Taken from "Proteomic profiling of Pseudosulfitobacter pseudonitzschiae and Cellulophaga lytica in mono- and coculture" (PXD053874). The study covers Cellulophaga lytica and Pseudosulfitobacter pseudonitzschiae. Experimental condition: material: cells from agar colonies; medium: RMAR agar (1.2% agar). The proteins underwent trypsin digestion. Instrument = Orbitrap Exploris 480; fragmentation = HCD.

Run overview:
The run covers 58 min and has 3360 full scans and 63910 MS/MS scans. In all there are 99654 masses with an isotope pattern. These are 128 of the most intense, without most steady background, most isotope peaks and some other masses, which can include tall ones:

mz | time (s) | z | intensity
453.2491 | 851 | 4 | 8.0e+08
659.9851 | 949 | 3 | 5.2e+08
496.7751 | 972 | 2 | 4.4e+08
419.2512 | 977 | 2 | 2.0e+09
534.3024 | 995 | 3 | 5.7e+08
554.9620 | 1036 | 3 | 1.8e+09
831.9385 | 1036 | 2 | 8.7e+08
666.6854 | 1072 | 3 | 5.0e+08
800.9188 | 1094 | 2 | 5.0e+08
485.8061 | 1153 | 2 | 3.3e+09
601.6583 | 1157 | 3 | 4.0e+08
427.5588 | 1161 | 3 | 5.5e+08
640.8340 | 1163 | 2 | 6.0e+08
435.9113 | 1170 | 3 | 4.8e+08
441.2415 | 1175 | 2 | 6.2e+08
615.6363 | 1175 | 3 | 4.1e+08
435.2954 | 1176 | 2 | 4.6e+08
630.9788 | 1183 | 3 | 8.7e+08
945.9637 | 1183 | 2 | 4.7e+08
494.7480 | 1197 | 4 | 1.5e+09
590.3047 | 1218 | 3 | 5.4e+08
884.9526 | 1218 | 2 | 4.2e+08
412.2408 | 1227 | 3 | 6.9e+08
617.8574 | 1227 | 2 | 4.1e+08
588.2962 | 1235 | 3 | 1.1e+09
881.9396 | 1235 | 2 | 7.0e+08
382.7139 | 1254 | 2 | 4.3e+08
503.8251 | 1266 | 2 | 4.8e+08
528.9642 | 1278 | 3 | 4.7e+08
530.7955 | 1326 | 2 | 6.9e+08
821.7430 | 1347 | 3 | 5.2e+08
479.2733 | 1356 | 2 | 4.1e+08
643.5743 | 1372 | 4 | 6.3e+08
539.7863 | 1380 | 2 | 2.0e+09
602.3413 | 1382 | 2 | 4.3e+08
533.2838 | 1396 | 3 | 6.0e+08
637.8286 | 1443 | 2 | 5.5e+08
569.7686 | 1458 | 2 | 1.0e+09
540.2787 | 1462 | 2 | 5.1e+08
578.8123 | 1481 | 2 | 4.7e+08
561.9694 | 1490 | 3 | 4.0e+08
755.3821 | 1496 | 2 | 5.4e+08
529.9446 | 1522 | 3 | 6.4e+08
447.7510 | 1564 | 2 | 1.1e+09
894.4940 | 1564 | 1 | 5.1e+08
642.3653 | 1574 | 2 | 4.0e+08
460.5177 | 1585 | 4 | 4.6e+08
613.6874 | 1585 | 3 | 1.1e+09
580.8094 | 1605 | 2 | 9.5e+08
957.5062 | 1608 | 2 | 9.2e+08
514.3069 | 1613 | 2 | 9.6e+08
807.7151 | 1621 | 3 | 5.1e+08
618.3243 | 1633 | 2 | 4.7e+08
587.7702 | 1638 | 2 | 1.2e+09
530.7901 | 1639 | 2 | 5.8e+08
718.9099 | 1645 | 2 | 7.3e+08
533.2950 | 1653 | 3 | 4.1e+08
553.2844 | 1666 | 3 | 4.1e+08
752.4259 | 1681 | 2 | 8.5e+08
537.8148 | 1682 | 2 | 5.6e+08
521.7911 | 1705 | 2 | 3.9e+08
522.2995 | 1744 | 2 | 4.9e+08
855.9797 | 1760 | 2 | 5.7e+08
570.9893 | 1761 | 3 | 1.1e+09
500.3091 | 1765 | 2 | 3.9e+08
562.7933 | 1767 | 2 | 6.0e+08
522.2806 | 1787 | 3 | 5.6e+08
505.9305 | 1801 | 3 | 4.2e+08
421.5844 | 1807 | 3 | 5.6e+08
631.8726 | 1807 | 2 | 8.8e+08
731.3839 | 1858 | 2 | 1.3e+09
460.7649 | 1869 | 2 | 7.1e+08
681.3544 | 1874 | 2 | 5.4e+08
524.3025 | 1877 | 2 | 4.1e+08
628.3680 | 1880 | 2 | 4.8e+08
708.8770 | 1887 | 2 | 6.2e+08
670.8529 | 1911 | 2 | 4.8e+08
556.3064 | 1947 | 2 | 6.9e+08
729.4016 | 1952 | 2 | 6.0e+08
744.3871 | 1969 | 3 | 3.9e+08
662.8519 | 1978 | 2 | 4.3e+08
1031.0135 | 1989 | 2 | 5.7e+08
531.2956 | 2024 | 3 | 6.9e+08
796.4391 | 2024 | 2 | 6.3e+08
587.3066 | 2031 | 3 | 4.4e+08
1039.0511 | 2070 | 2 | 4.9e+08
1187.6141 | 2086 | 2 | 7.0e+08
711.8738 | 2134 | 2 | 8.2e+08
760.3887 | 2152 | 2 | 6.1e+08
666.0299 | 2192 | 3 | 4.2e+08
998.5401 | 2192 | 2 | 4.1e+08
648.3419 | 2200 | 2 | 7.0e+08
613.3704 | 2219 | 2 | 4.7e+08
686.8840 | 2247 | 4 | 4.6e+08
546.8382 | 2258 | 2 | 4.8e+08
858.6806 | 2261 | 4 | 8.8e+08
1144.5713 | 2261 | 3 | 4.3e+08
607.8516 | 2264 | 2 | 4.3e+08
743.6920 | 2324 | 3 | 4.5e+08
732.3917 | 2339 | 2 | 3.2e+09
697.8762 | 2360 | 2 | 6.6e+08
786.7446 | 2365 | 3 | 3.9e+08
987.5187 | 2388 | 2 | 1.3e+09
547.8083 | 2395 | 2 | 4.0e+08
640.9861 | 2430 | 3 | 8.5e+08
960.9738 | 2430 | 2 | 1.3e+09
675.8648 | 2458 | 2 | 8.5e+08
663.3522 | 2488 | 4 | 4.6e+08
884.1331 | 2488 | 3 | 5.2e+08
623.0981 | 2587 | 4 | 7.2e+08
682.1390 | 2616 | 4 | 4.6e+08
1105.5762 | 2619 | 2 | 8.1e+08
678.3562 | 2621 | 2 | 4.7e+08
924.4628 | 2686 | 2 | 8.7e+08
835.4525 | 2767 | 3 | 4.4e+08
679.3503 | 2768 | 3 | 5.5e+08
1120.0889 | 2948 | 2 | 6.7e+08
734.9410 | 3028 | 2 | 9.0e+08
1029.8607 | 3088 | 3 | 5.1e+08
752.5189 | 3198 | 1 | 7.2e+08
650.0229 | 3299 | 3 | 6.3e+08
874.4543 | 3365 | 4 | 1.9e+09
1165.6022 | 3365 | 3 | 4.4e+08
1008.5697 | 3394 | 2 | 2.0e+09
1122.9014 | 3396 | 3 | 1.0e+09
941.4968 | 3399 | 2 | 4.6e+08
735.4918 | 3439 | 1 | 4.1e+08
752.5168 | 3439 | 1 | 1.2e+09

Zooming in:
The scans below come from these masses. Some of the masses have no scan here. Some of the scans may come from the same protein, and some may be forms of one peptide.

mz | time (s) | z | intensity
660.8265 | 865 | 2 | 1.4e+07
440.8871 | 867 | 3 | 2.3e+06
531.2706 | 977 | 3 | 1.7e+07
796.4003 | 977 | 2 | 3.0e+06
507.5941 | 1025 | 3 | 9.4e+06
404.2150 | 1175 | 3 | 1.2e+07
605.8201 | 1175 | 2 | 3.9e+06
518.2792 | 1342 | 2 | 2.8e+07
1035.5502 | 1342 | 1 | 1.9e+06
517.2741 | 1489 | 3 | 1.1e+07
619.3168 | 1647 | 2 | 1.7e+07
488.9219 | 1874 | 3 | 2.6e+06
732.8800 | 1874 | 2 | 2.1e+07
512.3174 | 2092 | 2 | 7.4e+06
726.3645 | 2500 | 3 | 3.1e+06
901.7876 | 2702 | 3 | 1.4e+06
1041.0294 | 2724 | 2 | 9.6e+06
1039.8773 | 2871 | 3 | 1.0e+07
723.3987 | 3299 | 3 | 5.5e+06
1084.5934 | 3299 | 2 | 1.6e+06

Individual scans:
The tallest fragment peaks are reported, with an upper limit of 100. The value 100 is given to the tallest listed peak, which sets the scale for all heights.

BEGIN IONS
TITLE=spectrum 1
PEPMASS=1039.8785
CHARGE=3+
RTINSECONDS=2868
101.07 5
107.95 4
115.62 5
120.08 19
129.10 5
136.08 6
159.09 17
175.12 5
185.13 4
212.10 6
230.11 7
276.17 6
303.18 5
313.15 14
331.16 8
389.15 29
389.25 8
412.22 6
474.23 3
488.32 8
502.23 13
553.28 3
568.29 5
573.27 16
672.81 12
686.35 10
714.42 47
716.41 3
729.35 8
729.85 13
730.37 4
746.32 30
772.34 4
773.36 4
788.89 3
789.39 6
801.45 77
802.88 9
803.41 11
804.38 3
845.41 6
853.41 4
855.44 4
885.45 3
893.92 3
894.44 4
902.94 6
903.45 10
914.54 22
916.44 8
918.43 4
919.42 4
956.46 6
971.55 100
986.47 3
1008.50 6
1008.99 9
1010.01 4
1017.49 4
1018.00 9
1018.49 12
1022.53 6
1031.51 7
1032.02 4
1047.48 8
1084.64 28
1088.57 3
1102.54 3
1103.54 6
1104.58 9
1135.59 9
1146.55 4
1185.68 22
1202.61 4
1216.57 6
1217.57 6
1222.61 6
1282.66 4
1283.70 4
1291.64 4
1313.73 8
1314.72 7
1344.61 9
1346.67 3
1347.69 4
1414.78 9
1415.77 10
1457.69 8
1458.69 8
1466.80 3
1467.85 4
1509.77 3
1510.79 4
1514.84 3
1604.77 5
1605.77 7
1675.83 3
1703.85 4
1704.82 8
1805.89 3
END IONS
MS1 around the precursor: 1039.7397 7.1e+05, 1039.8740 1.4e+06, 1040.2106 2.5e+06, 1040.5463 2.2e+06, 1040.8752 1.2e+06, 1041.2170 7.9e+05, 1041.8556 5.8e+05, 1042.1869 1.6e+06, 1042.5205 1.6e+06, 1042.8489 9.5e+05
Assignments:
ion	m/z
y9	971.55
y7	801.45
y6	714.42
b3	389.15
y10	1084.64
y8	914.54
y11	1185.68
Imm-F	120.08
Imm-W	159.09
b5	573.27
internal-TQT-18	313.15
b13^2 iso1	729.85
b4	502.23
b12^2	672.81
b6	686.35
b18-17^2	1008.99
b12	1344.61
b14^2	802.88
y13	1414.78
y3	389.25
internal-TQT	331.16
b13 iso1	1458.69
y4	488.32
b13^2	729.35
b13	1457.69
y12	1313.73
b14 iso1	1605.77
internal-TQ	230.11
internal-TQ-18	212.10
b16^2	902.94
b18-18^2	1008.50
y2	276.17
Imm-Q	101.07
y1	175.12
b14	1604.77
b15	1703.85
b18^2	1017.49
b22^2	1202.61
internal-IA	185.13
a4	474.23
b20^2	1102.54
b16-18^2	893.92
a15	1675.83
Putative peptide: SDWIALDDKGDQLFVTQTLGLSPEVLTR
Probability: 99%
Source protein: N-acetylglucosamine kinase (Celly_2599, F0R9S1)

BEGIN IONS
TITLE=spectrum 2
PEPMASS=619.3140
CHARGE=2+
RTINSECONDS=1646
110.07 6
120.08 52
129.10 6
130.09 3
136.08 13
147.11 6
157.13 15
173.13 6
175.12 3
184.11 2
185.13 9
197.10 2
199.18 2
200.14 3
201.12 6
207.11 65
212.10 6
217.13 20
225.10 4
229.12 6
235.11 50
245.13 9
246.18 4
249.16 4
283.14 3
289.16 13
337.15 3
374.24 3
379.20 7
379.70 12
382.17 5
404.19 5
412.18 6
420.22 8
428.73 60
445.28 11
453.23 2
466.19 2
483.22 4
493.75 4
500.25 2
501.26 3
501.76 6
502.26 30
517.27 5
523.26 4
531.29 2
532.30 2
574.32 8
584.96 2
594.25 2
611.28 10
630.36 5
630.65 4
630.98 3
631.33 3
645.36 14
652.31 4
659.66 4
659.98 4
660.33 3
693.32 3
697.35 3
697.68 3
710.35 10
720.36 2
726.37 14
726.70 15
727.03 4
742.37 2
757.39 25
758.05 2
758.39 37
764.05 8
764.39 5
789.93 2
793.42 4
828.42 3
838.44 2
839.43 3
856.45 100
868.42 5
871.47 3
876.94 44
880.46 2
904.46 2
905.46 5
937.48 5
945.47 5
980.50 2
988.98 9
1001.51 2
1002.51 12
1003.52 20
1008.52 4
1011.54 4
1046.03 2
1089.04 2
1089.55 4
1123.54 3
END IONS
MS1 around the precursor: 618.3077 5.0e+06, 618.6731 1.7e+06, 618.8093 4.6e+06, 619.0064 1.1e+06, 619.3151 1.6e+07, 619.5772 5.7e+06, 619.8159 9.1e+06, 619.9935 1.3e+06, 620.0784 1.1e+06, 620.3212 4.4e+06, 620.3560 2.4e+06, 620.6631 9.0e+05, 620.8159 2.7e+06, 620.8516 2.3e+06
Assignments:
ion	m/z
y8	856.45
a2	207.11
y8^2	428.73
Imm-F	120.08
b2	235.11
y9^2	502.26
y9	1003.52
internal-FP-28	217.13
y6	645.36
y4	445.28
internal-PNAEAQ	611.28
internal-FP	245.13
y8-17^2	420.22
y5	574.32
internal-PNAE	412.18
internal-PN	212.10
y1-18	129.10
y1	147.11
b3	382.17
y2	246.18
internal-PNAEA	483.22
y9-17^2	493.75
y8-17	839.43
y3	374.24
y1-17	130.09
internal-PNA	283.14
y8-18	838.44
y7-17	742.37
internal-PN-28	184.11
Putative peptide: SFFPNAEAQVK
Probability: 99%
Source protein: N-acetylglucosamine kinase (Celly_2599, F0R9S1)
Probably mixed in: YAPFPEEINR (2+, m/z 618.31): y1 175.12, y2 289.16, y4 531.29, y5 660.33, y6 757.39, y8 1001.51

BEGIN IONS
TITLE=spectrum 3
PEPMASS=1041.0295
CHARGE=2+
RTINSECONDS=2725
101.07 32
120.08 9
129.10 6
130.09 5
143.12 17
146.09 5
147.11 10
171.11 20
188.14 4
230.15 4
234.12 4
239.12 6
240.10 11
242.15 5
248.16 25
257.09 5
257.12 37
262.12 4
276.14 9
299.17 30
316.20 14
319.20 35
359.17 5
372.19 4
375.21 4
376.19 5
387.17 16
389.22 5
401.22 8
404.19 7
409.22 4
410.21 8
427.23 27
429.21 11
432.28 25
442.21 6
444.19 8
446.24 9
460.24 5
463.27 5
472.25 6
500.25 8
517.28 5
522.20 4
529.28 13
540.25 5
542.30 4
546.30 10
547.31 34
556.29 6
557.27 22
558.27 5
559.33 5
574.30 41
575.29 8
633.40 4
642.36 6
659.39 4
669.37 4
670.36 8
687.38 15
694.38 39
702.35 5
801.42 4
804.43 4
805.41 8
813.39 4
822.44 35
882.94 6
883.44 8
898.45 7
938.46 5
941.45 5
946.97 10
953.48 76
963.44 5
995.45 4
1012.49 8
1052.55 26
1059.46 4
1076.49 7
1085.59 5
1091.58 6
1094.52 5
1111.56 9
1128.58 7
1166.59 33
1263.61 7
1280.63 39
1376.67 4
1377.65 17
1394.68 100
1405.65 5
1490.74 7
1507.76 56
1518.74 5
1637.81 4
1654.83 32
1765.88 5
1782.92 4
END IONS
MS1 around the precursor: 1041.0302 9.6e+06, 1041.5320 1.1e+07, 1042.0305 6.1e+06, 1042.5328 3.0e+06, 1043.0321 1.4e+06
Assignments:
ion	m/z
y12	1394.68
y8	953.48
y13	1507.76
b5	574.30
y6	694.38
y11	1280.63
internal-QQ	257.12
y3	319.20
y7	822.44
y5	547.31
y10	1166.59
y14	1654.83
Imm-Q	101.07
b3	299.17
b4	427.23
y9	1052.55
y2	248.16
y4	432.28
b5-17	557.27
b2	171.11
a2	143.12
y12-17	1377.65
b6	687.38
y1	147.11
y16-18^2	946.97
a5	546.30
b10-17	1111.56
internal-QF	276.14
Imm-F	120.08
b6-17	670.36
b9-17	1012.49
y7-17	805.41
b4-17	410.21
y15-18^2 iso1	883.44
y13-17	1490.74
y11-17	1263.61
internal-QQF	404.19
b10	1128.58
b8-17	898.45
y1-18	129.10
b5-18	556.29
y15-18^2	882.94
internal-NNNV	442.21
internal-LQ	242.15
internal-QFI	389.22
y1-17	130.09
internal-LQQF	517.28
b6-18	669.37
y7-18	804.43
internal-MQFD	522.20
internal-FIN	375.21
y12-18	1376.67
y2-18	230.15
b7	801.42
b4-18	409.22
y14-17	1637.81
Putative peptide: GLQQFINNNVMQFDLATK
Probability: 99%
Source protein: N-acetylglucosamine kinase (Celly_2599, F0R9S1)

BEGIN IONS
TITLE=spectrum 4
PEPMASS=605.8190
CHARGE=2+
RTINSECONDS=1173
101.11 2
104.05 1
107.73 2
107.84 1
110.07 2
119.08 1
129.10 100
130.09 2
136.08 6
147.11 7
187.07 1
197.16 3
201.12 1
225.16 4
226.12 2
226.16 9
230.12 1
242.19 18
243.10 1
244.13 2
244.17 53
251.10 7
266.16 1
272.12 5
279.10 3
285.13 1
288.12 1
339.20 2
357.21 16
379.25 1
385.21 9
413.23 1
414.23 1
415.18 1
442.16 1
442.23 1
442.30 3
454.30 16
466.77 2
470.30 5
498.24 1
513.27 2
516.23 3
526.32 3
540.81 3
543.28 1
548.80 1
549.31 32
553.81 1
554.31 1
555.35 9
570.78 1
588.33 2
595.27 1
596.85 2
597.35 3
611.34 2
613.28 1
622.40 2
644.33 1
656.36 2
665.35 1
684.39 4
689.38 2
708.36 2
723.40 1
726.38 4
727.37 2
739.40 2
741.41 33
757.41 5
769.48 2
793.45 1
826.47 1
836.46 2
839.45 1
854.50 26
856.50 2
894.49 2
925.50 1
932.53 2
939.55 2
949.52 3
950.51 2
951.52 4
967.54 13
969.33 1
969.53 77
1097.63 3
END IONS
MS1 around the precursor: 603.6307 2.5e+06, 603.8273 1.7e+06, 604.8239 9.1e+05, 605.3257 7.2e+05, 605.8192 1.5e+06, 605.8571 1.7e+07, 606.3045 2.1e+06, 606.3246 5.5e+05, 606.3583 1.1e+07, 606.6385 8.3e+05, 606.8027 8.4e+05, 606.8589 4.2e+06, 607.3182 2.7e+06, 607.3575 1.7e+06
Assignments:
ion	m/z
y1-18	129.10
y2	244.17
y2-18	226.16
y1	147.11
a2	251.10
Imm-Y	136.08
b2	279.10
y1-17	130.09
Imm-H	110.07
y6	769.48
Imm-K	101.11
y7	932.53
y5	622.40
y7^2	466.77
b3	442.16
Putative peptide: DYYFHKIPK
Probability: 99%
Source protein: N-acetylglucosamine kinase (Celly_2599, F0R9S1)
Probably mixed in: LKDLGETPLPK (2+, m/z 605.86): b2 242.19, b3 357.21, y4 454.30, b4 470.30, y5 555.35, y6 684.39, y7 741.41, b7 757.41, y8 854.50, b9 967.54, y9 969.53, y10 1097.63

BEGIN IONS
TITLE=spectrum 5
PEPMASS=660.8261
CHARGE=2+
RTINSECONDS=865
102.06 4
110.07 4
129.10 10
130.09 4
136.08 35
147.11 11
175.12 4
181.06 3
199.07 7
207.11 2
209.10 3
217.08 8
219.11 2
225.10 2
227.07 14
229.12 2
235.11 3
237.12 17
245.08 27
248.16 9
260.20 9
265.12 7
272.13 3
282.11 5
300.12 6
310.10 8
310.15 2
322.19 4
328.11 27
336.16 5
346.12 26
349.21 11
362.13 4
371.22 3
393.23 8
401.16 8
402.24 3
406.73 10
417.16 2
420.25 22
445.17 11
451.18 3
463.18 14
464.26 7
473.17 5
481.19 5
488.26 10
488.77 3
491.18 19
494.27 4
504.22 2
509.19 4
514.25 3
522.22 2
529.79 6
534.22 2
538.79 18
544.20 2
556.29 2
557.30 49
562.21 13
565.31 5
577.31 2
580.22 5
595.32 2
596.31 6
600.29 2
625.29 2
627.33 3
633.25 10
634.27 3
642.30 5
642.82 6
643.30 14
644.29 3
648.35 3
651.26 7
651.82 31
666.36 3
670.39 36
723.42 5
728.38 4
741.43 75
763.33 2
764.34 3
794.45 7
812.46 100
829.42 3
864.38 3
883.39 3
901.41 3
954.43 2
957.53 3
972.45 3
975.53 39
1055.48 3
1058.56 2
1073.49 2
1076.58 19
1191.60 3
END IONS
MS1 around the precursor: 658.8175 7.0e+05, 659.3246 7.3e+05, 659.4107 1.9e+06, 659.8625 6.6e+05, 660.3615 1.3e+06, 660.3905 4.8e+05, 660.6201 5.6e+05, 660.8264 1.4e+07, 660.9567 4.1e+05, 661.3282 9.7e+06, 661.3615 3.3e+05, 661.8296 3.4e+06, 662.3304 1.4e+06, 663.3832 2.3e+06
Assignments:
ion	m/z
y8	812.46
y7	741.43
y5	557.30
y9	975.53
y6	670.39
Imm-Y	136.08
parent-18^2	651.82
b3-18	328.11
b2	245.08
b3	346.12
y4	420.25
b4-18	491.18
y10	1076.58
y10^2	538.79
internal-TY-28	237.12
b2-18	227.07
b5-18	562.21
y3	349.21
y1	147.11
y1-18	129.10
b6-18	633.25
y8^2	406.73
y2	248.16
internal-AAIH	393.23
a2	217.08
internal-TY	265.12
y8-18	794.45
b6	651.26
y11^2	596.31
y10-18^2	529.79
b5	580.22
y7-18	723.42
internal-TYA	336.16
a4	481.19
Imm-H	110.07
a1	102.06
internal-AIH	322.19
y1-17	130.09
b4	509.19
b9	972.45
internal-HA	209.10
b8	901.41
b8-18	883.39
b10-18	1055.48
internal-DTYA	451.18
y11	1191.60
internal-YA	235.11
b7	764.34
y4-18	402.24
internal-HAT	310.15
b10	1073.49
internal-YA-28	207.11
y10-18	1058.56
b9-18	954.43
Putative peptide: EDTYAAIHATTK
Probability: 99%
Source protein: N-acetylglucosamine kinase (Celly_2599, F0R9S1)

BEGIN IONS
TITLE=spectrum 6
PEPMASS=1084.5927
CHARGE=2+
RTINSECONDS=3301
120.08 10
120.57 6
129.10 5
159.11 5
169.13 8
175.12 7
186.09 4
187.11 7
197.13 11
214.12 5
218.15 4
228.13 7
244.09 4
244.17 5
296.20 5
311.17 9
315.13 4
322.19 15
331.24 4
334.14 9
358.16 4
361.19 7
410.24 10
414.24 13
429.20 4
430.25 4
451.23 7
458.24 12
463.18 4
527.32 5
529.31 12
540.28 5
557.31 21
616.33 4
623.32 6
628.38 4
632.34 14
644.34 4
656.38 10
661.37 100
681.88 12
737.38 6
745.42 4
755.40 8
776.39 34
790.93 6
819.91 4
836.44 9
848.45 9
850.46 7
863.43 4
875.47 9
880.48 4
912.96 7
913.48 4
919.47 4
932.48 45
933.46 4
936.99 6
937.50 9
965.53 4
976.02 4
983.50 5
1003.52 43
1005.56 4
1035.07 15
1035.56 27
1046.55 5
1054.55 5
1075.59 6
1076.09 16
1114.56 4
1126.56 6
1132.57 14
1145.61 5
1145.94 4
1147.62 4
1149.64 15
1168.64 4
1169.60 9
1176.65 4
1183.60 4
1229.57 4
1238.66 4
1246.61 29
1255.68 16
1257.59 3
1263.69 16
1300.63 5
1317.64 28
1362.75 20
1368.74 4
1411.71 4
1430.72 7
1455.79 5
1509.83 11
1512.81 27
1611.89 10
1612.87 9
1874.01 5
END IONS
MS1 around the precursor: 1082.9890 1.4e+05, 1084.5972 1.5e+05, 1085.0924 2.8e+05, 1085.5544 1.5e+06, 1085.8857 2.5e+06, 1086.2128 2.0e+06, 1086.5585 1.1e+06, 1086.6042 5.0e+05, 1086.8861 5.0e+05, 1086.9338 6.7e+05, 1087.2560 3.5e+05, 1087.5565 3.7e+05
Assignments:
ion	m/z
y18^2 iso1	1035.56
y13	1512.81
b5	557.31
y10	1255.68
parent-17^2	1076.09
y18^2	1035.07
internal-PVNF	458.24
a5	529.31
b2	197.13
b6	656.38
b4	410.24
y14	1611.89
Imm-F	120.08
y16^2 iso1	937.50
internal-PVN	311.17
a2	169.13
internal-VNF	361.19
parent-18^2	1075.59
y16^2	936.99
y12	1455.79
b11-18	1145.61
y1-18	129.10
b3	296.20
b5-17	540.28
y6	745.42
y8	1005.56
y3	331.24
b16^2	919.47
a6	628.38
y11	1368.74
y9	1168.64
y2	218.15
y10-17	1238.66
b17^2	976.02
Putative peptide: VPVNFVGSISYFLREELAK
Probability: 99%
Source protein: N-acetylglucosamine kinase (Celly_2599, F0R9S1)
Probably mixed in: SVINIPHGFAINVFADELANEAGVDPLEFR (3+, m/z 1085.55): y1 175.12, b2 187.11, y2 322.19, b4 414.24, y3 451.23, b5 527.32, y5 661.37, y6 776.39, y7 875.47, y8 932.48, y9 1003.52, y10 1132.57, b11 1149.64, y11 1246.61, b12 1263.69, y12 1317.64, b13 1362.75, y13 1430.72, b14 1509.83

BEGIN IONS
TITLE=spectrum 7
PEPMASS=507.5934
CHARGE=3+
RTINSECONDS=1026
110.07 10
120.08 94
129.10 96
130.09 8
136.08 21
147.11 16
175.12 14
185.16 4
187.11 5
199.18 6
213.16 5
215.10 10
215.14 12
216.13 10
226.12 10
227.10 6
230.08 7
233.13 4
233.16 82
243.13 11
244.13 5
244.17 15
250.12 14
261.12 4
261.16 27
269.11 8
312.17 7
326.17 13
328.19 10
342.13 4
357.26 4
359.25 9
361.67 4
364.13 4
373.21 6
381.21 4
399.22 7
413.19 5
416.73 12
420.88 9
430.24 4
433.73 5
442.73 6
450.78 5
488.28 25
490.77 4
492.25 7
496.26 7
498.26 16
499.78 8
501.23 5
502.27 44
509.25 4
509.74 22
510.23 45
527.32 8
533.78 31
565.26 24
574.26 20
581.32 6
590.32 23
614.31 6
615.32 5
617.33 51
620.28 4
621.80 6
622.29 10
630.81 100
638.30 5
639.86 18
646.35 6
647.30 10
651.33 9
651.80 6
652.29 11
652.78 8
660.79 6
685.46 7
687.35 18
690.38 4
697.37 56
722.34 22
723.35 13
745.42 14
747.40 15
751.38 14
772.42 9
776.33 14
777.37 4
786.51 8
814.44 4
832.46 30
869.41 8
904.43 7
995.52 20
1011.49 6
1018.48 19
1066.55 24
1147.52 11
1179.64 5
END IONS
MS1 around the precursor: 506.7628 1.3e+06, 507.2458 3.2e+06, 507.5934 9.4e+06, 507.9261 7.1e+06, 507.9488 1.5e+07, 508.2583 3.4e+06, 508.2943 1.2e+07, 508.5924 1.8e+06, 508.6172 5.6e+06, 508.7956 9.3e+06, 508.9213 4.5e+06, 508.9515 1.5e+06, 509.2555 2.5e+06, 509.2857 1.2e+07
Assignments:
ion	m/z
y10^2	630.81
y1-18	129.10
Imm-F	120.08
a2	233.16
b5	617.33
y4	510.23
b2	261.16
y9-18^2	565.26
y8^2	509.74
Imm-Y	136.08
y9^2	574.26
y8	1018.48
y11^2	687.35
y1	147.11
y6	776.33
y2	250.12
b6	745.42
internal-IE-28	215.14
y9	1147.52
internal-IE	243.13
y5	647.30
Imm-H	110.07
y10-17^2	622.29
y1-17	130.09
y7	904.43
b6^2	373.21
y10-18^2	621.80
y3	413.19
y8-17^2	501.23
internal-PY	261.12
internal-NKEH	509.25
internal-PYC	364.13
Putative peptide: FIIENKEHPYCK
Probability: 90%
Source protein: N-acetylglucosamine kinase (Celly_2599, F0R9S1)

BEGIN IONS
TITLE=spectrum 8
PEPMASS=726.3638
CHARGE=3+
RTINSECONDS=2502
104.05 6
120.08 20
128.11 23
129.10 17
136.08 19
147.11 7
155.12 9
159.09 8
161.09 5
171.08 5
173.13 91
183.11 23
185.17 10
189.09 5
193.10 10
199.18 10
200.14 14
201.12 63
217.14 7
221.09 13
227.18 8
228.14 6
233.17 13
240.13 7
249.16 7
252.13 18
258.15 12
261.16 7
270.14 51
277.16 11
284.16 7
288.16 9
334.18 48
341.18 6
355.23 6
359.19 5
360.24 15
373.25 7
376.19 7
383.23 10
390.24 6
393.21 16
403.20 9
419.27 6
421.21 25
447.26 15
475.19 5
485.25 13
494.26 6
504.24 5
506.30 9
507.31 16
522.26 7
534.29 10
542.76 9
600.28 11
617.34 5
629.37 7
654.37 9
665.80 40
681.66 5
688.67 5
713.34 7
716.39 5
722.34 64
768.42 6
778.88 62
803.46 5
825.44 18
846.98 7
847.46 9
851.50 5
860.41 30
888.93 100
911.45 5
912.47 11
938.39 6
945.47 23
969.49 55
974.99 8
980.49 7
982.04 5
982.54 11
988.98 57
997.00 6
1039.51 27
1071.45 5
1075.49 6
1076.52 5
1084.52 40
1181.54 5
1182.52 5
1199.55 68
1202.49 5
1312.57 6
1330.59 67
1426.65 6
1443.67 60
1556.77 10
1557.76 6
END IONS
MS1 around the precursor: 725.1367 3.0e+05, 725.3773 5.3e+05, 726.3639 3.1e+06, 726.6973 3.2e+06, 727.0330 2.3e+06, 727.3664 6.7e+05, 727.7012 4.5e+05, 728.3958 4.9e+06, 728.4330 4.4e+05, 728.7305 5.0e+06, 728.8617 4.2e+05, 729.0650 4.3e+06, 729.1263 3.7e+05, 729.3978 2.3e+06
Assignments:
ion	m/z
y16^2	888.93
a2	173.13
y11	1199.55
y12	1330.59
y13^2	722.34
b2	201.12
y14^2	778.88
y13	1443.67
y18^2	988.98
y9	969.49
b3-18	270.14
internal-LGY	334.18
y10	1084.52
y12^2	665.80
y15^2	860.41
y19^2	1039.51
internal-SLGY	421.21
b2-18	183.11
y17^2	945.47
Imm-F	120.08
Imm-Y	136.08
y7	825.44
y1-18	129.10
y4	507.31
internal-LGYI	447.26
y3	360.24
internal-GY	221.09
y9^2	485.25
internal-SLG	258.15
y8	912.47
internal-YI	277.16
y11^2	600.28
y14	1556.77
internal-GY-28	193.10
internal-IL-28	199.18
b4-18	383.23
y5	654.37
b3	288.16
y10^2	542.76
internal-IL	227.18
y1	147.11
internal-YI-28	249.16
internal-SLG-18	240.13
y13-18^2	713.34
Imm-M	104.05
y6	768.42
internal-YIL	390.24
y13-17	1426.65
y12-18	1312.57
internal-TSLG	359.19
internal-LMDD	475.19
y11-18	1181.54
b7-18	716.39
y11-17	1182.52
internal-TS-18	171.08
internal-TS	189.09
internal-TS-28	161.09
Putative peptide: VTSLGYILMDDGSGNFFGRK
Probability: 99%
Source protein: N-acetylglucosamine kinase (Celly_2599, F0R9S1)

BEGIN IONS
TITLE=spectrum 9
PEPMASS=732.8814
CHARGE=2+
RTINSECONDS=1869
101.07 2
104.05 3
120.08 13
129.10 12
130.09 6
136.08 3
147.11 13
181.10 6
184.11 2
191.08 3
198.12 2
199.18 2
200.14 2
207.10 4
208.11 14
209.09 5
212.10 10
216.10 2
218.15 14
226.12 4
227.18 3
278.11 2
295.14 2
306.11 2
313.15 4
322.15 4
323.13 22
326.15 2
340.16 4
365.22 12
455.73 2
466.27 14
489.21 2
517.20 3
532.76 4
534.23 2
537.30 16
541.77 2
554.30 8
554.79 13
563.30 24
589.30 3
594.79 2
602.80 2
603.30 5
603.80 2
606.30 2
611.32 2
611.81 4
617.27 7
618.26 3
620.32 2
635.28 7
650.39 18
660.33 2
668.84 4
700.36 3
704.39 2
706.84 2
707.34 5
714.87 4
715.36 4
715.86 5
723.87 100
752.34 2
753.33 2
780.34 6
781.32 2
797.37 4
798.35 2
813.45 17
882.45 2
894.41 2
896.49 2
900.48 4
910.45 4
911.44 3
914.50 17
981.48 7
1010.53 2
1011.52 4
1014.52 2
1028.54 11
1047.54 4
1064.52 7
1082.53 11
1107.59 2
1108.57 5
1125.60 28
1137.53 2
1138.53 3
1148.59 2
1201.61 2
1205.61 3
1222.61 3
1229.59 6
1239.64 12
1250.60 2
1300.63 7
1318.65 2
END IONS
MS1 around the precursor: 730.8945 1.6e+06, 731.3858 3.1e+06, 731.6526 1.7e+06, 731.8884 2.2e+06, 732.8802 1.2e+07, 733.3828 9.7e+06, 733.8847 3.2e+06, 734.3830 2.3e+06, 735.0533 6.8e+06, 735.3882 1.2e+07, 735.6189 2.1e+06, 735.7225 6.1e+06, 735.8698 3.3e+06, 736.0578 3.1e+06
Assignments:
ion	m/z
parent-18^2	723.87
y10	1125.60
y10^2	563.30
b3-17	323.13
y6	650.39
y7	813.45
y8	914.50
y5	537.30
y2	218.15
y4	466.27
b2-18	208.11
y1	147.11
y10-17^2	554.79
Imm-F	120.08
y3	365.22
y1-18	129.10
y11	1239.64
y9	1028.54
b10-18	1082.53
internal-PN	212.10
y10-18^2	554.30
b9-18	981.48
b6-17	635.28
b12-18	1300.63
b11-18	1229.59
y1-17	130.09
b2-17	209.09
y10-17	1108.57
b3	340.16
internal-PNT	313.15
y11-17^2	611.81
b3-18	322.15
b7-18	797.37
b8-18	910.45
b2	226.12
y9-17	1011.52
Imm-Y	136.08
internal-PNTYL	589.30
y11-17	1222.61
y11^2	620.32
y10-18	1107.59
internal-PN-28	184.11
y8-18	896.49
y2-18	200.14
internal-NPN	326.15
y11-18^2	611.32
b5-17	534.23
b12	1318.65
a1	101.07
a2	198.12
y12-17^2	660.33
internal-NT	216.10
y9-18	1010.53
internal-PNT-18	295.14
Putative peptide: QPNPNTYLATFAK
Probability: 99%
Source protein: N-acetylglucosamine kinase (Celly_2599, F0R9S1)

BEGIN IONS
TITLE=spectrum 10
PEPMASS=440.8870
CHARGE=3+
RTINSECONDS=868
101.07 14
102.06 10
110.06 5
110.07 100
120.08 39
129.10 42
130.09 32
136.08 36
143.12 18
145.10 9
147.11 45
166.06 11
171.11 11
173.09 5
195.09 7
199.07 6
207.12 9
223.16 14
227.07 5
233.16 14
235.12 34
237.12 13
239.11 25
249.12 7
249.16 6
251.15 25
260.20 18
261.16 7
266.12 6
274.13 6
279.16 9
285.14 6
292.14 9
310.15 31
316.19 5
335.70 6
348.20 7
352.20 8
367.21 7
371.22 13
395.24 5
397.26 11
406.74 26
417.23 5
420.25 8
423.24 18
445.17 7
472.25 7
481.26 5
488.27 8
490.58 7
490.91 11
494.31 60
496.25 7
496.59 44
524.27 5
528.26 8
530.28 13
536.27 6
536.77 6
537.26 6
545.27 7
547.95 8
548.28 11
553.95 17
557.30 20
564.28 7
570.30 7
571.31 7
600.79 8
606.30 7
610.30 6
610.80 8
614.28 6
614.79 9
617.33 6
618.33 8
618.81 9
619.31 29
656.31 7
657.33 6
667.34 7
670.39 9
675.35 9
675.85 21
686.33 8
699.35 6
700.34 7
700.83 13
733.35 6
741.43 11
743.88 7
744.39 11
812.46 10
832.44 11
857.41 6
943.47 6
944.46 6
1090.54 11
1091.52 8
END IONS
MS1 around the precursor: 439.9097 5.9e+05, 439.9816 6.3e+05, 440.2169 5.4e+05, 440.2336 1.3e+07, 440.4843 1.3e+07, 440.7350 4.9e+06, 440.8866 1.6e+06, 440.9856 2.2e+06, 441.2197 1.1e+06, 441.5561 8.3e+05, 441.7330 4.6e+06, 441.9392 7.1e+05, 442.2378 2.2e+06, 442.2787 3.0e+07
Same neutral mass as scan 5, at another charge and at about the same time. The peaks in common include scan 5's y1, y4, y5, y6, y7, y8 and y8^2.
Assignments:
ion	m/z
Imm-H	110.07
y1	147.11
y1-18	129.10
Imm-Y	136.08
y1-17	130.09
internal-HAT	310.15
y8^2	406.74
y5	557.30
internal-IHAT	423.24
y7^2	371.22
y10-17^2	530.28
y7	741.43
y8	812.46
a1	102.06
y5^2	279.16
y6	670.39
internal-HAT-18	292.14
y9^2	488.27
y4	420.25
y6^2	335.70
b2-18	227.07
Putative peptide: EDTYAAIHATTK
Probability: 99%
Source protein: N-acetylglucosamine kinase (Celly_2599, F0R9S1)

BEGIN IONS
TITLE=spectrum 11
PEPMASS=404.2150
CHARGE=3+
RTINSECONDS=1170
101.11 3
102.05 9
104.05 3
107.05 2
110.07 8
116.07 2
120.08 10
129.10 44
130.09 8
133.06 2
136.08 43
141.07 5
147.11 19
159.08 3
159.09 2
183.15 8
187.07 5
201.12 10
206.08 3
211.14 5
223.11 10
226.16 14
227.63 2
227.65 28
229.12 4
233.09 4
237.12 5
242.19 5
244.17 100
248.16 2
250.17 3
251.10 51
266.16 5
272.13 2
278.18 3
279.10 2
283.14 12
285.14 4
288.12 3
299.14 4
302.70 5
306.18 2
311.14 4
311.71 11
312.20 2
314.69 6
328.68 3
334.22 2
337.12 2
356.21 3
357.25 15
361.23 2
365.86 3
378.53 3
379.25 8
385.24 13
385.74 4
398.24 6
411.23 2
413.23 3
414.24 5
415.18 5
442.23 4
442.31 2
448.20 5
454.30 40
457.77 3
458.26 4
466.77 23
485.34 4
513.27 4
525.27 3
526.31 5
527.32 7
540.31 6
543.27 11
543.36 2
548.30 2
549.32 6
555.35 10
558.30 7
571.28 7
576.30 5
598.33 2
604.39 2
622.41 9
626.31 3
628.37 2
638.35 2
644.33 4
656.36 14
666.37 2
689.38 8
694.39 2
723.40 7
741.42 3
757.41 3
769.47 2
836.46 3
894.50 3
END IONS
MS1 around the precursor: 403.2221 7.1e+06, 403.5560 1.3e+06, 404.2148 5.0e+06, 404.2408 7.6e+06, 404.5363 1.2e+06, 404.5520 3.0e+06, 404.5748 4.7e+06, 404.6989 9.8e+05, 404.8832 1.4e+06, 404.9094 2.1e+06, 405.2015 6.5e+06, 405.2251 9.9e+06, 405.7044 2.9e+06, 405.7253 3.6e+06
The same neutral mass as scan 4, in a different charge state and at about the same time. Recurring here: that scan's b2, y1, y2, y5, y6 and y7^2.
Assignments:
ion	m/z
y2	244.17
a2	251.10
y1-18	129.10
Imm-Y	136.08
y7^2	466.77
y1	147.11
y2-18	226.16
y6^2	385.24
internal-YF-28	283.14
y5^2	311.71
Imm-F	120.08
y5	622.41
Imm-H	110.07
y1-17	130.09
internal-IP-28	183.15
internal-HK	266.16
internal-FHKI	526.31
internal-IP	211.14
internal-YFHK	576.30
internal-YFH	448.20
y4	485.34
y7-17^2	458.26
internal-YF	311.14
internal-FH	285.14
Imm-K	101.11
y8^2	548.30
y6	769.47
b2	279.10
Putative peptide: DYYFHKIPK
Probability: 99%
Source protein: N-acetylglucosamine kinase (Celly_2599, F0R9S1)
Probably mixed in: LKDLGETPLPK (3+, m/z 404.24): b2 242.19, y4 454.30, b5 527.32, y5 555.35, b6 656.36, y7 741.42, b7 757.41

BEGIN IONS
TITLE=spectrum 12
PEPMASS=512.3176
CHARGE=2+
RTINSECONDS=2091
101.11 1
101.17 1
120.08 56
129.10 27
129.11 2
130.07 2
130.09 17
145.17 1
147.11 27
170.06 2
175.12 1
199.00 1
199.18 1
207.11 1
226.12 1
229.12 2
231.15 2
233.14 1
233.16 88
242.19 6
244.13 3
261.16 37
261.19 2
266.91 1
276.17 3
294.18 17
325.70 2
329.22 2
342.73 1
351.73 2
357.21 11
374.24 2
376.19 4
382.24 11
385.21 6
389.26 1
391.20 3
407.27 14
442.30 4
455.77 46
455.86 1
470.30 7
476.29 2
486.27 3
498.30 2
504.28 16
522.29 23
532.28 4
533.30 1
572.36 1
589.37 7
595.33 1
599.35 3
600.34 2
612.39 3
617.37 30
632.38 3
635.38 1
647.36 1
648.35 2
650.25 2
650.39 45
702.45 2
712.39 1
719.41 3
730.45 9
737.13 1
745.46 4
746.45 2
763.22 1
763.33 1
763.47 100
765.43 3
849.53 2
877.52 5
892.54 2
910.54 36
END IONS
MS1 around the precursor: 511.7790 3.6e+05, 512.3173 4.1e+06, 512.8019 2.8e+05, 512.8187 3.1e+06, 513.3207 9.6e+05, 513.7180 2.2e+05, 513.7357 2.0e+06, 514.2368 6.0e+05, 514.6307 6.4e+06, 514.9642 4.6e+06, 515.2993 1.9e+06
Assignments:
ion	m/z
y6	763.47
a2	233.16
Imm-F	120.08
y7^2	455.77
y5	650.39
b2	261.16
y7	910.54
b5	617.37
y1	147.11
y1-18	129.10
y4	522.29
y1-17	130.09
y2	294.18
y4-18	504.28
y3	407.27
y6^2	382.24
b6-17^2	357.21
b6	730.45
internal-LKDI	470.30
a5	589.37
internal-LK	242.19
b7	877.52
y6-18	745.46
internal-DIF	376.19
y5-18	632.38
b5-18	599.35
y2-18	276.17
internal-KD	244.13
a6	702.45
y6-17	746.45
b3	374.24
internal-DI	229.12
b5-17	600.34
y5^2	325.70
y3-18	389.26
Imm-K	101.11
Putative peptide: LFLKDIFK
Probability: 99%
Source protein: N-acetylglucosamine kinase (Celly_2599, F0R9S1)

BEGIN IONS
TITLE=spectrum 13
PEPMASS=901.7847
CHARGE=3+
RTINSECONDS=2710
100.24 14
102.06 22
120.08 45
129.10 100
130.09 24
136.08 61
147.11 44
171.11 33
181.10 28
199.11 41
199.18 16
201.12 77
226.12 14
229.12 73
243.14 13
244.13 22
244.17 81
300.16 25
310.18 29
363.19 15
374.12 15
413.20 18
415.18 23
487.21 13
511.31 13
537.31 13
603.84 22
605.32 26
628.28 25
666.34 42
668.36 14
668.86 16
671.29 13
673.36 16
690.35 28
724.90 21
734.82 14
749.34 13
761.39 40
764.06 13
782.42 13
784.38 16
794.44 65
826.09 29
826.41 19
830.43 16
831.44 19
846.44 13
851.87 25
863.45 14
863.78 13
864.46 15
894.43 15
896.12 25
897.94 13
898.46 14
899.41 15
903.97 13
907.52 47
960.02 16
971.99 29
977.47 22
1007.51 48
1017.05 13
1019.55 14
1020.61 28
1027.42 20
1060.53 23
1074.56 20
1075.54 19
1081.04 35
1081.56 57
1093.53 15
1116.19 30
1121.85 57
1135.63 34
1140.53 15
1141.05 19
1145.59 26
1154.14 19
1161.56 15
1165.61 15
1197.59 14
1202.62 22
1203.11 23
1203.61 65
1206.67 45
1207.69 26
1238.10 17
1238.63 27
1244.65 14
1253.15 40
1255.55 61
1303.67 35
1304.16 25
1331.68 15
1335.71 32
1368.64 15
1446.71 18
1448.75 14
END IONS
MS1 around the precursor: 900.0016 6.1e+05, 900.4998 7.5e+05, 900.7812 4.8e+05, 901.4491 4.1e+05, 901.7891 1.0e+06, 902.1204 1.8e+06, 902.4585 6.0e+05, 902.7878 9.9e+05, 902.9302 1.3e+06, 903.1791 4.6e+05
Assignments:
ion	m/z
y1-18	129.10
a2	201.12
b2	229.12
y6	794.44
b11	1255.55
Imm-Y	136.08
y17^2	1007.51
y7	907.52
Imm-F	120.08
y10	1206.67
y1	147.11
y5	666.34
b7	761.39
y18^2	1081.04
y9	1135.63
y11	1335.71
y2	310.18
y16^2	971.99
b6	690.35
y8	1020.61
parent-17^3	896.12
b11^2	628.28
b3	300.16
y1-17	130.09
b4	415.18
y10^2	603.84
b9	977.47
Imm-E	102.06
internal-DK	244.13
y12^2	724.90
b20^2	1141.05
y21^2	1238.10
y11^2 iso1	668.86
b10	1140.53
b12	1368.64
y11^2	668.36
b21^2	1197.59
y13^2	782.42
b13^2	749.34
internal-LE	243.14
y4	537.31
Putative peptide: DLADKFASEYDLEADLIKENLYK
Probability: 99%
Source protein: N-acetylglucosamine kinase (Celly_2599, F0R9S1)

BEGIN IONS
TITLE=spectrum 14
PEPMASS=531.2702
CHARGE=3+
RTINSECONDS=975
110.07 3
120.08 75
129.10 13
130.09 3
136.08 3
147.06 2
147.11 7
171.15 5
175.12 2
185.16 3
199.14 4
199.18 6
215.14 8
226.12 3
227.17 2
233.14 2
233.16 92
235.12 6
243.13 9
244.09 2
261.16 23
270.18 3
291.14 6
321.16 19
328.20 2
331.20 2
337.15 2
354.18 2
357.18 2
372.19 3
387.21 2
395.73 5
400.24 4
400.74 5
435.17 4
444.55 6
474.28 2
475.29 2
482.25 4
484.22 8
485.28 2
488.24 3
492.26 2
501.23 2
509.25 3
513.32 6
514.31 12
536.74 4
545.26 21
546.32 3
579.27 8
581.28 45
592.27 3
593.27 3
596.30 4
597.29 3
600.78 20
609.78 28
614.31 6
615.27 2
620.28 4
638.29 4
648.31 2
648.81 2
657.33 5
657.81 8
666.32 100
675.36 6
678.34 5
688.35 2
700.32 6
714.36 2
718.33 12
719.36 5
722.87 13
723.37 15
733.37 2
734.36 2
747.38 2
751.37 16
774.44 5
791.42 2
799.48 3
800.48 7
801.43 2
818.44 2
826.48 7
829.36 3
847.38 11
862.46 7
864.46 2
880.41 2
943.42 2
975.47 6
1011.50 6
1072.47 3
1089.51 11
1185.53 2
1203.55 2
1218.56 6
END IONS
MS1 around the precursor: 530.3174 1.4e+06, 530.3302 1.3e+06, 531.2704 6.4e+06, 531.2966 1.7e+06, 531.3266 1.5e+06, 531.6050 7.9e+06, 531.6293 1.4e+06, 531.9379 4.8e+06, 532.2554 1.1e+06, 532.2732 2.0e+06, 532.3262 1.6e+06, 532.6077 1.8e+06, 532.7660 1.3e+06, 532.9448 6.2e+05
Against scan 7, this peptide measures about 71.03 Da heavier. The peaks in common include that scan's b2 and y1. Shifted by that mass: that scan's y2 to 321.16, y3 to 484.22, y4 to 581.28, y5 to 718.33, y6 to 847.38.
Assignments:
ion	m/z
y10^2	666.32
a2	233.16
Imm-F	120.08
y4	581.28
y9^2	609.78
b2	261.16
y8^2	545.26
y9-18^2	600.78
y2	321.16
y11^2 iso1	723.37
y1-18	129.10
y11^2	722.87
y5	718.33
y6	847.38
y8	1089.51
internal-IE	243.13
y10-17^2	657.81
y3	484.22
internal-IE-28	215.14
y1	147.11
y4^2	291.14
y10^3	444.55
internal-II-28	199.18
y7	975.47
y9	1218.56
internal-HP	235.12
internal-PYC[+71.0371]	435.17
y11^3	482.25
y8-17^2	536.74
internal-NKEH	509.25
y7^2	488.24
Imm-H	110.07
y6-18	829.36
y1-17	130.09
internal-ENK	372.19
Imm-Y	136.08
internal-II	227.17
internal-IEN	357.18
internal-ENK-18	354.18
internal-ENKE	501.23
internal-EN	244.09
Putative peptide: FIIENKEHPYC[+71.0371]K
Probability: 90%
Source protein: N-acetylglucosamine kinase (Celly_2599, F0R9S1)
Probably mixed in: KSKPDYVVEAAAVSK (3+, m/z 531.30): y5 475.29, y6 546.32, y7 675.36, y8 774.44, b7 818.44

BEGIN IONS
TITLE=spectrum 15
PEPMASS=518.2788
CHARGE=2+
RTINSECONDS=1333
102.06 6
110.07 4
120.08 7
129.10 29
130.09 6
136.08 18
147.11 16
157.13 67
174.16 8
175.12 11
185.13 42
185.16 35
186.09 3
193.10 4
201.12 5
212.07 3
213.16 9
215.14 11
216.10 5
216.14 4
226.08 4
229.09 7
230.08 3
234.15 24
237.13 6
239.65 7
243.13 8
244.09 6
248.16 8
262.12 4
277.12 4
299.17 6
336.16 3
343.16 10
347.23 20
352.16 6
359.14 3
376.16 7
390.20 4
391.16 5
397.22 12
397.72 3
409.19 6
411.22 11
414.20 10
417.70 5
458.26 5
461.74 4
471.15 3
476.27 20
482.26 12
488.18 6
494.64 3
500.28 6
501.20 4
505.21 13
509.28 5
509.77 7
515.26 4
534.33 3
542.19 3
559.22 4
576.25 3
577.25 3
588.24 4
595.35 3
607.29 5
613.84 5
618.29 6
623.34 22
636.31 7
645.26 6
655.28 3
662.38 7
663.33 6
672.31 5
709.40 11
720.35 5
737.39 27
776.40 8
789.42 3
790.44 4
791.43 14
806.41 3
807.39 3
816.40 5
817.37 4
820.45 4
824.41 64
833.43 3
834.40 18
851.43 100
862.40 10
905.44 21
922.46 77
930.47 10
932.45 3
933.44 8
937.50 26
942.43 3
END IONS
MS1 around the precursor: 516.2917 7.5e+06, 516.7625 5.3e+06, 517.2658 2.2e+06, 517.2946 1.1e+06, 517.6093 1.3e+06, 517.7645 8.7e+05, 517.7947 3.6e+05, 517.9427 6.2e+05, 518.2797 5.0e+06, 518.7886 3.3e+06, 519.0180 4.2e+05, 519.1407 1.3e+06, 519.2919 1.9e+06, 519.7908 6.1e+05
Assignments:
ion	m/z
y7	851.43
y8	922.46
a2	157.13
b2	185.13
y1-18	129.10
y6	737.39
y2	234.15
y5	623.34
y8-17	905.44
y4	476.27
y3	347.23
y7-17	834.40
y1	147.11
internal-NNFE	505.21
internal-EL-28	215.14
internal-EL	243.13
internal-NNF	376.16
Imm-F	120.08
internal-NN	229.09
y1-17	130.09
Imm-E	102.06
b3	299.17
y6-17	720.35
y7-17^2	417.70
parent-18^2	509.28
internal-NFE	391.16
internal-LS	201.12
y4-18	458.26
b6-17	672.31
y2-18	216.14
internal-FE	277.12
internal-FEL	390.20
internal-NF	262.12
y8^2	461.74
internal-AN	186.09
Putative peptide: LANNFELSK
Probability: 99%
Source protein: N-acetylglucosamine kinase (Celly_2599, F0R9S1)

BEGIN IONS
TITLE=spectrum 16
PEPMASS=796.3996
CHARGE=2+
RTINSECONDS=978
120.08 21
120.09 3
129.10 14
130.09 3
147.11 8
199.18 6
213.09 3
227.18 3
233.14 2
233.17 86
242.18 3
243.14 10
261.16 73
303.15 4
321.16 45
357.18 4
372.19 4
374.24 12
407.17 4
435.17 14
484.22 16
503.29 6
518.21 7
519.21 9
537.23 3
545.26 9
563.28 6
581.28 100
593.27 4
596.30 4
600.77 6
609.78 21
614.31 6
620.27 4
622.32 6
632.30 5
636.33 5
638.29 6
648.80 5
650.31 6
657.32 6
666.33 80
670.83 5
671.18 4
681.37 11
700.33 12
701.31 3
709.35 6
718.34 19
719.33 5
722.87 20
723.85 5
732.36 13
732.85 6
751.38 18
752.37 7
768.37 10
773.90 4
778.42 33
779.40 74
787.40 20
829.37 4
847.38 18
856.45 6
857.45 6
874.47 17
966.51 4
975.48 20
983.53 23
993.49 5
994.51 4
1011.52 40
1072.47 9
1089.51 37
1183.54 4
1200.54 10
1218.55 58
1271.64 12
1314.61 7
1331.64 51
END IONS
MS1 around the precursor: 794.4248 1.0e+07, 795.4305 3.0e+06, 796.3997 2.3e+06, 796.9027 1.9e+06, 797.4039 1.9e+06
Same neutral mass as scan 14, in a different charge state and at about the same time. Shared peaks include that scan's y6, y7, y8, y8^2, y9, y9^2, y10^2 and y11^2.
Assignments:
ion	m/z
y4	581.28
a2	233.17
y10^2	666.33
b2	261.16
y9	1218.55
y10	1331.64
y2	321.16
b8	1011.52
y8	1089.51
a8	983.53
y9^2	609.78
Imm-F	120.08
parent-18^2	787.40
y11^2	722.87
y7	975.48
y5	718.34
y6	847.38
b7	874.47
y3	484.22
y1-18	129.10
internal-PYC[+71.0371]	435.17
b10	1271.64
b3	374.24
y9-18	1200.54
y8^2	545.26
y1	147.11
y10-17	1314.61
y9-18^2	600.77
b7-18 iso1	857.45
b7-18	856.45
b4	503.29
internal-II-28	199.18
y10-18^2	657.32
b10^2	636.33
y6-18	829.37
internal-IEN	357.18
internal-ENK	372.19
y5-17	701.31
y1-17	130.09
internal-II	227.18
Putative peptide: FIIENKEHPYC[+71.0371]K
Probability: 90%
Source protein: N-acetylglucosamine kinase (Celly_2599, F0R9S1)

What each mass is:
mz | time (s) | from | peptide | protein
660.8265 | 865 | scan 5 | EDTYAAIHATTK | N-acetylglucosamine kinase (F0R9S1)
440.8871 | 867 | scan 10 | EDTYAAIHATTK | N-acetylglucosamine kinase (F0R9S1)
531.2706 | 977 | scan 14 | FIIENKEHPYC[+71.0371]K | N-acetylglucosamine kinase (F0R9S1)
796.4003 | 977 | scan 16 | FIIENKEHPYC[+71.0371]K | N-acetylglucosamine kinase (F0R9S1)
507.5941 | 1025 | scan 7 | FIIENKEHPYCK | N-acetylglucosamine kinase (F0R9S1)
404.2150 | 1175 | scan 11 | DYYFHKIPK | N-acetylglucosamine kinase (F0R9S1)
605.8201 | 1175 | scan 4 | DYYFHKIPK | N-acetylglucosamine kinase (F0R9S1)
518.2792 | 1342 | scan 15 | LANNFELSK | N-acetylglucosamine kinase (F0R9S1)
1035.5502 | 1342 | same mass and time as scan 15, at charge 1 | LANNFELSK | N-acetylglucosamine kinase (F0R9S1)
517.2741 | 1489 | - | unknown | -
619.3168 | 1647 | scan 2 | SFFPNAEAQVK | N-acetylglucosamine kinase (F0R9S1)
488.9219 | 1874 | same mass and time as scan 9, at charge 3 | QPNPNTYLATFAK | N-acetylglucosamine kinase (F0R9S1)
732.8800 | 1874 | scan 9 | QPNPNTYLATFAK | N-acetylglucosamine kinase (F0R9S1)
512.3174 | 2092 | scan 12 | LFLKDIFK | N-acetylglucosamine kinase (F0R9S1)
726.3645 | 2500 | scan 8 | VTSLGYILMDDGSGNFFGRK | N-acetylglucosamine kinase (F0R9S1)
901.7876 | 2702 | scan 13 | DLADKFASEYDLEADLIKENLYK | N-acetylglucosamine kinase (F0R9S1)
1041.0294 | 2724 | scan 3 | GLQQFINNNVMQFDLATK | N-acetylglucosamine kinase (F0R9S1)
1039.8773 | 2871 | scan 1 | SDWIALDDKGDQLFVTQTLGLSPEVLTR | N-acetylglucosamine kinase (F0R9S1)
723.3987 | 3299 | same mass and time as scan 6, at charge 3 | VPVNFVGSISYFLREELAK | N-acetylglucosamine kinase (F0R9S1)
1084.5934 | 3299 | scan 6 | VPVNFVGSISYFLREELAK | N-acetylglucosamine kinase (F0R9S1)

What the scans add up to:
- Scans 1, 2, 3, 4, 5, 6, 7, 8, 9, 10, 11, 12, 13, 14, 15 and 16: 12 peptides of N-acetylglucosamine kinase (Celly_2599, F0R9S1). These scans cover residues 12-39, 46-54, 76-106, 134-153, 157-213 and 219-255 of its 283 residues.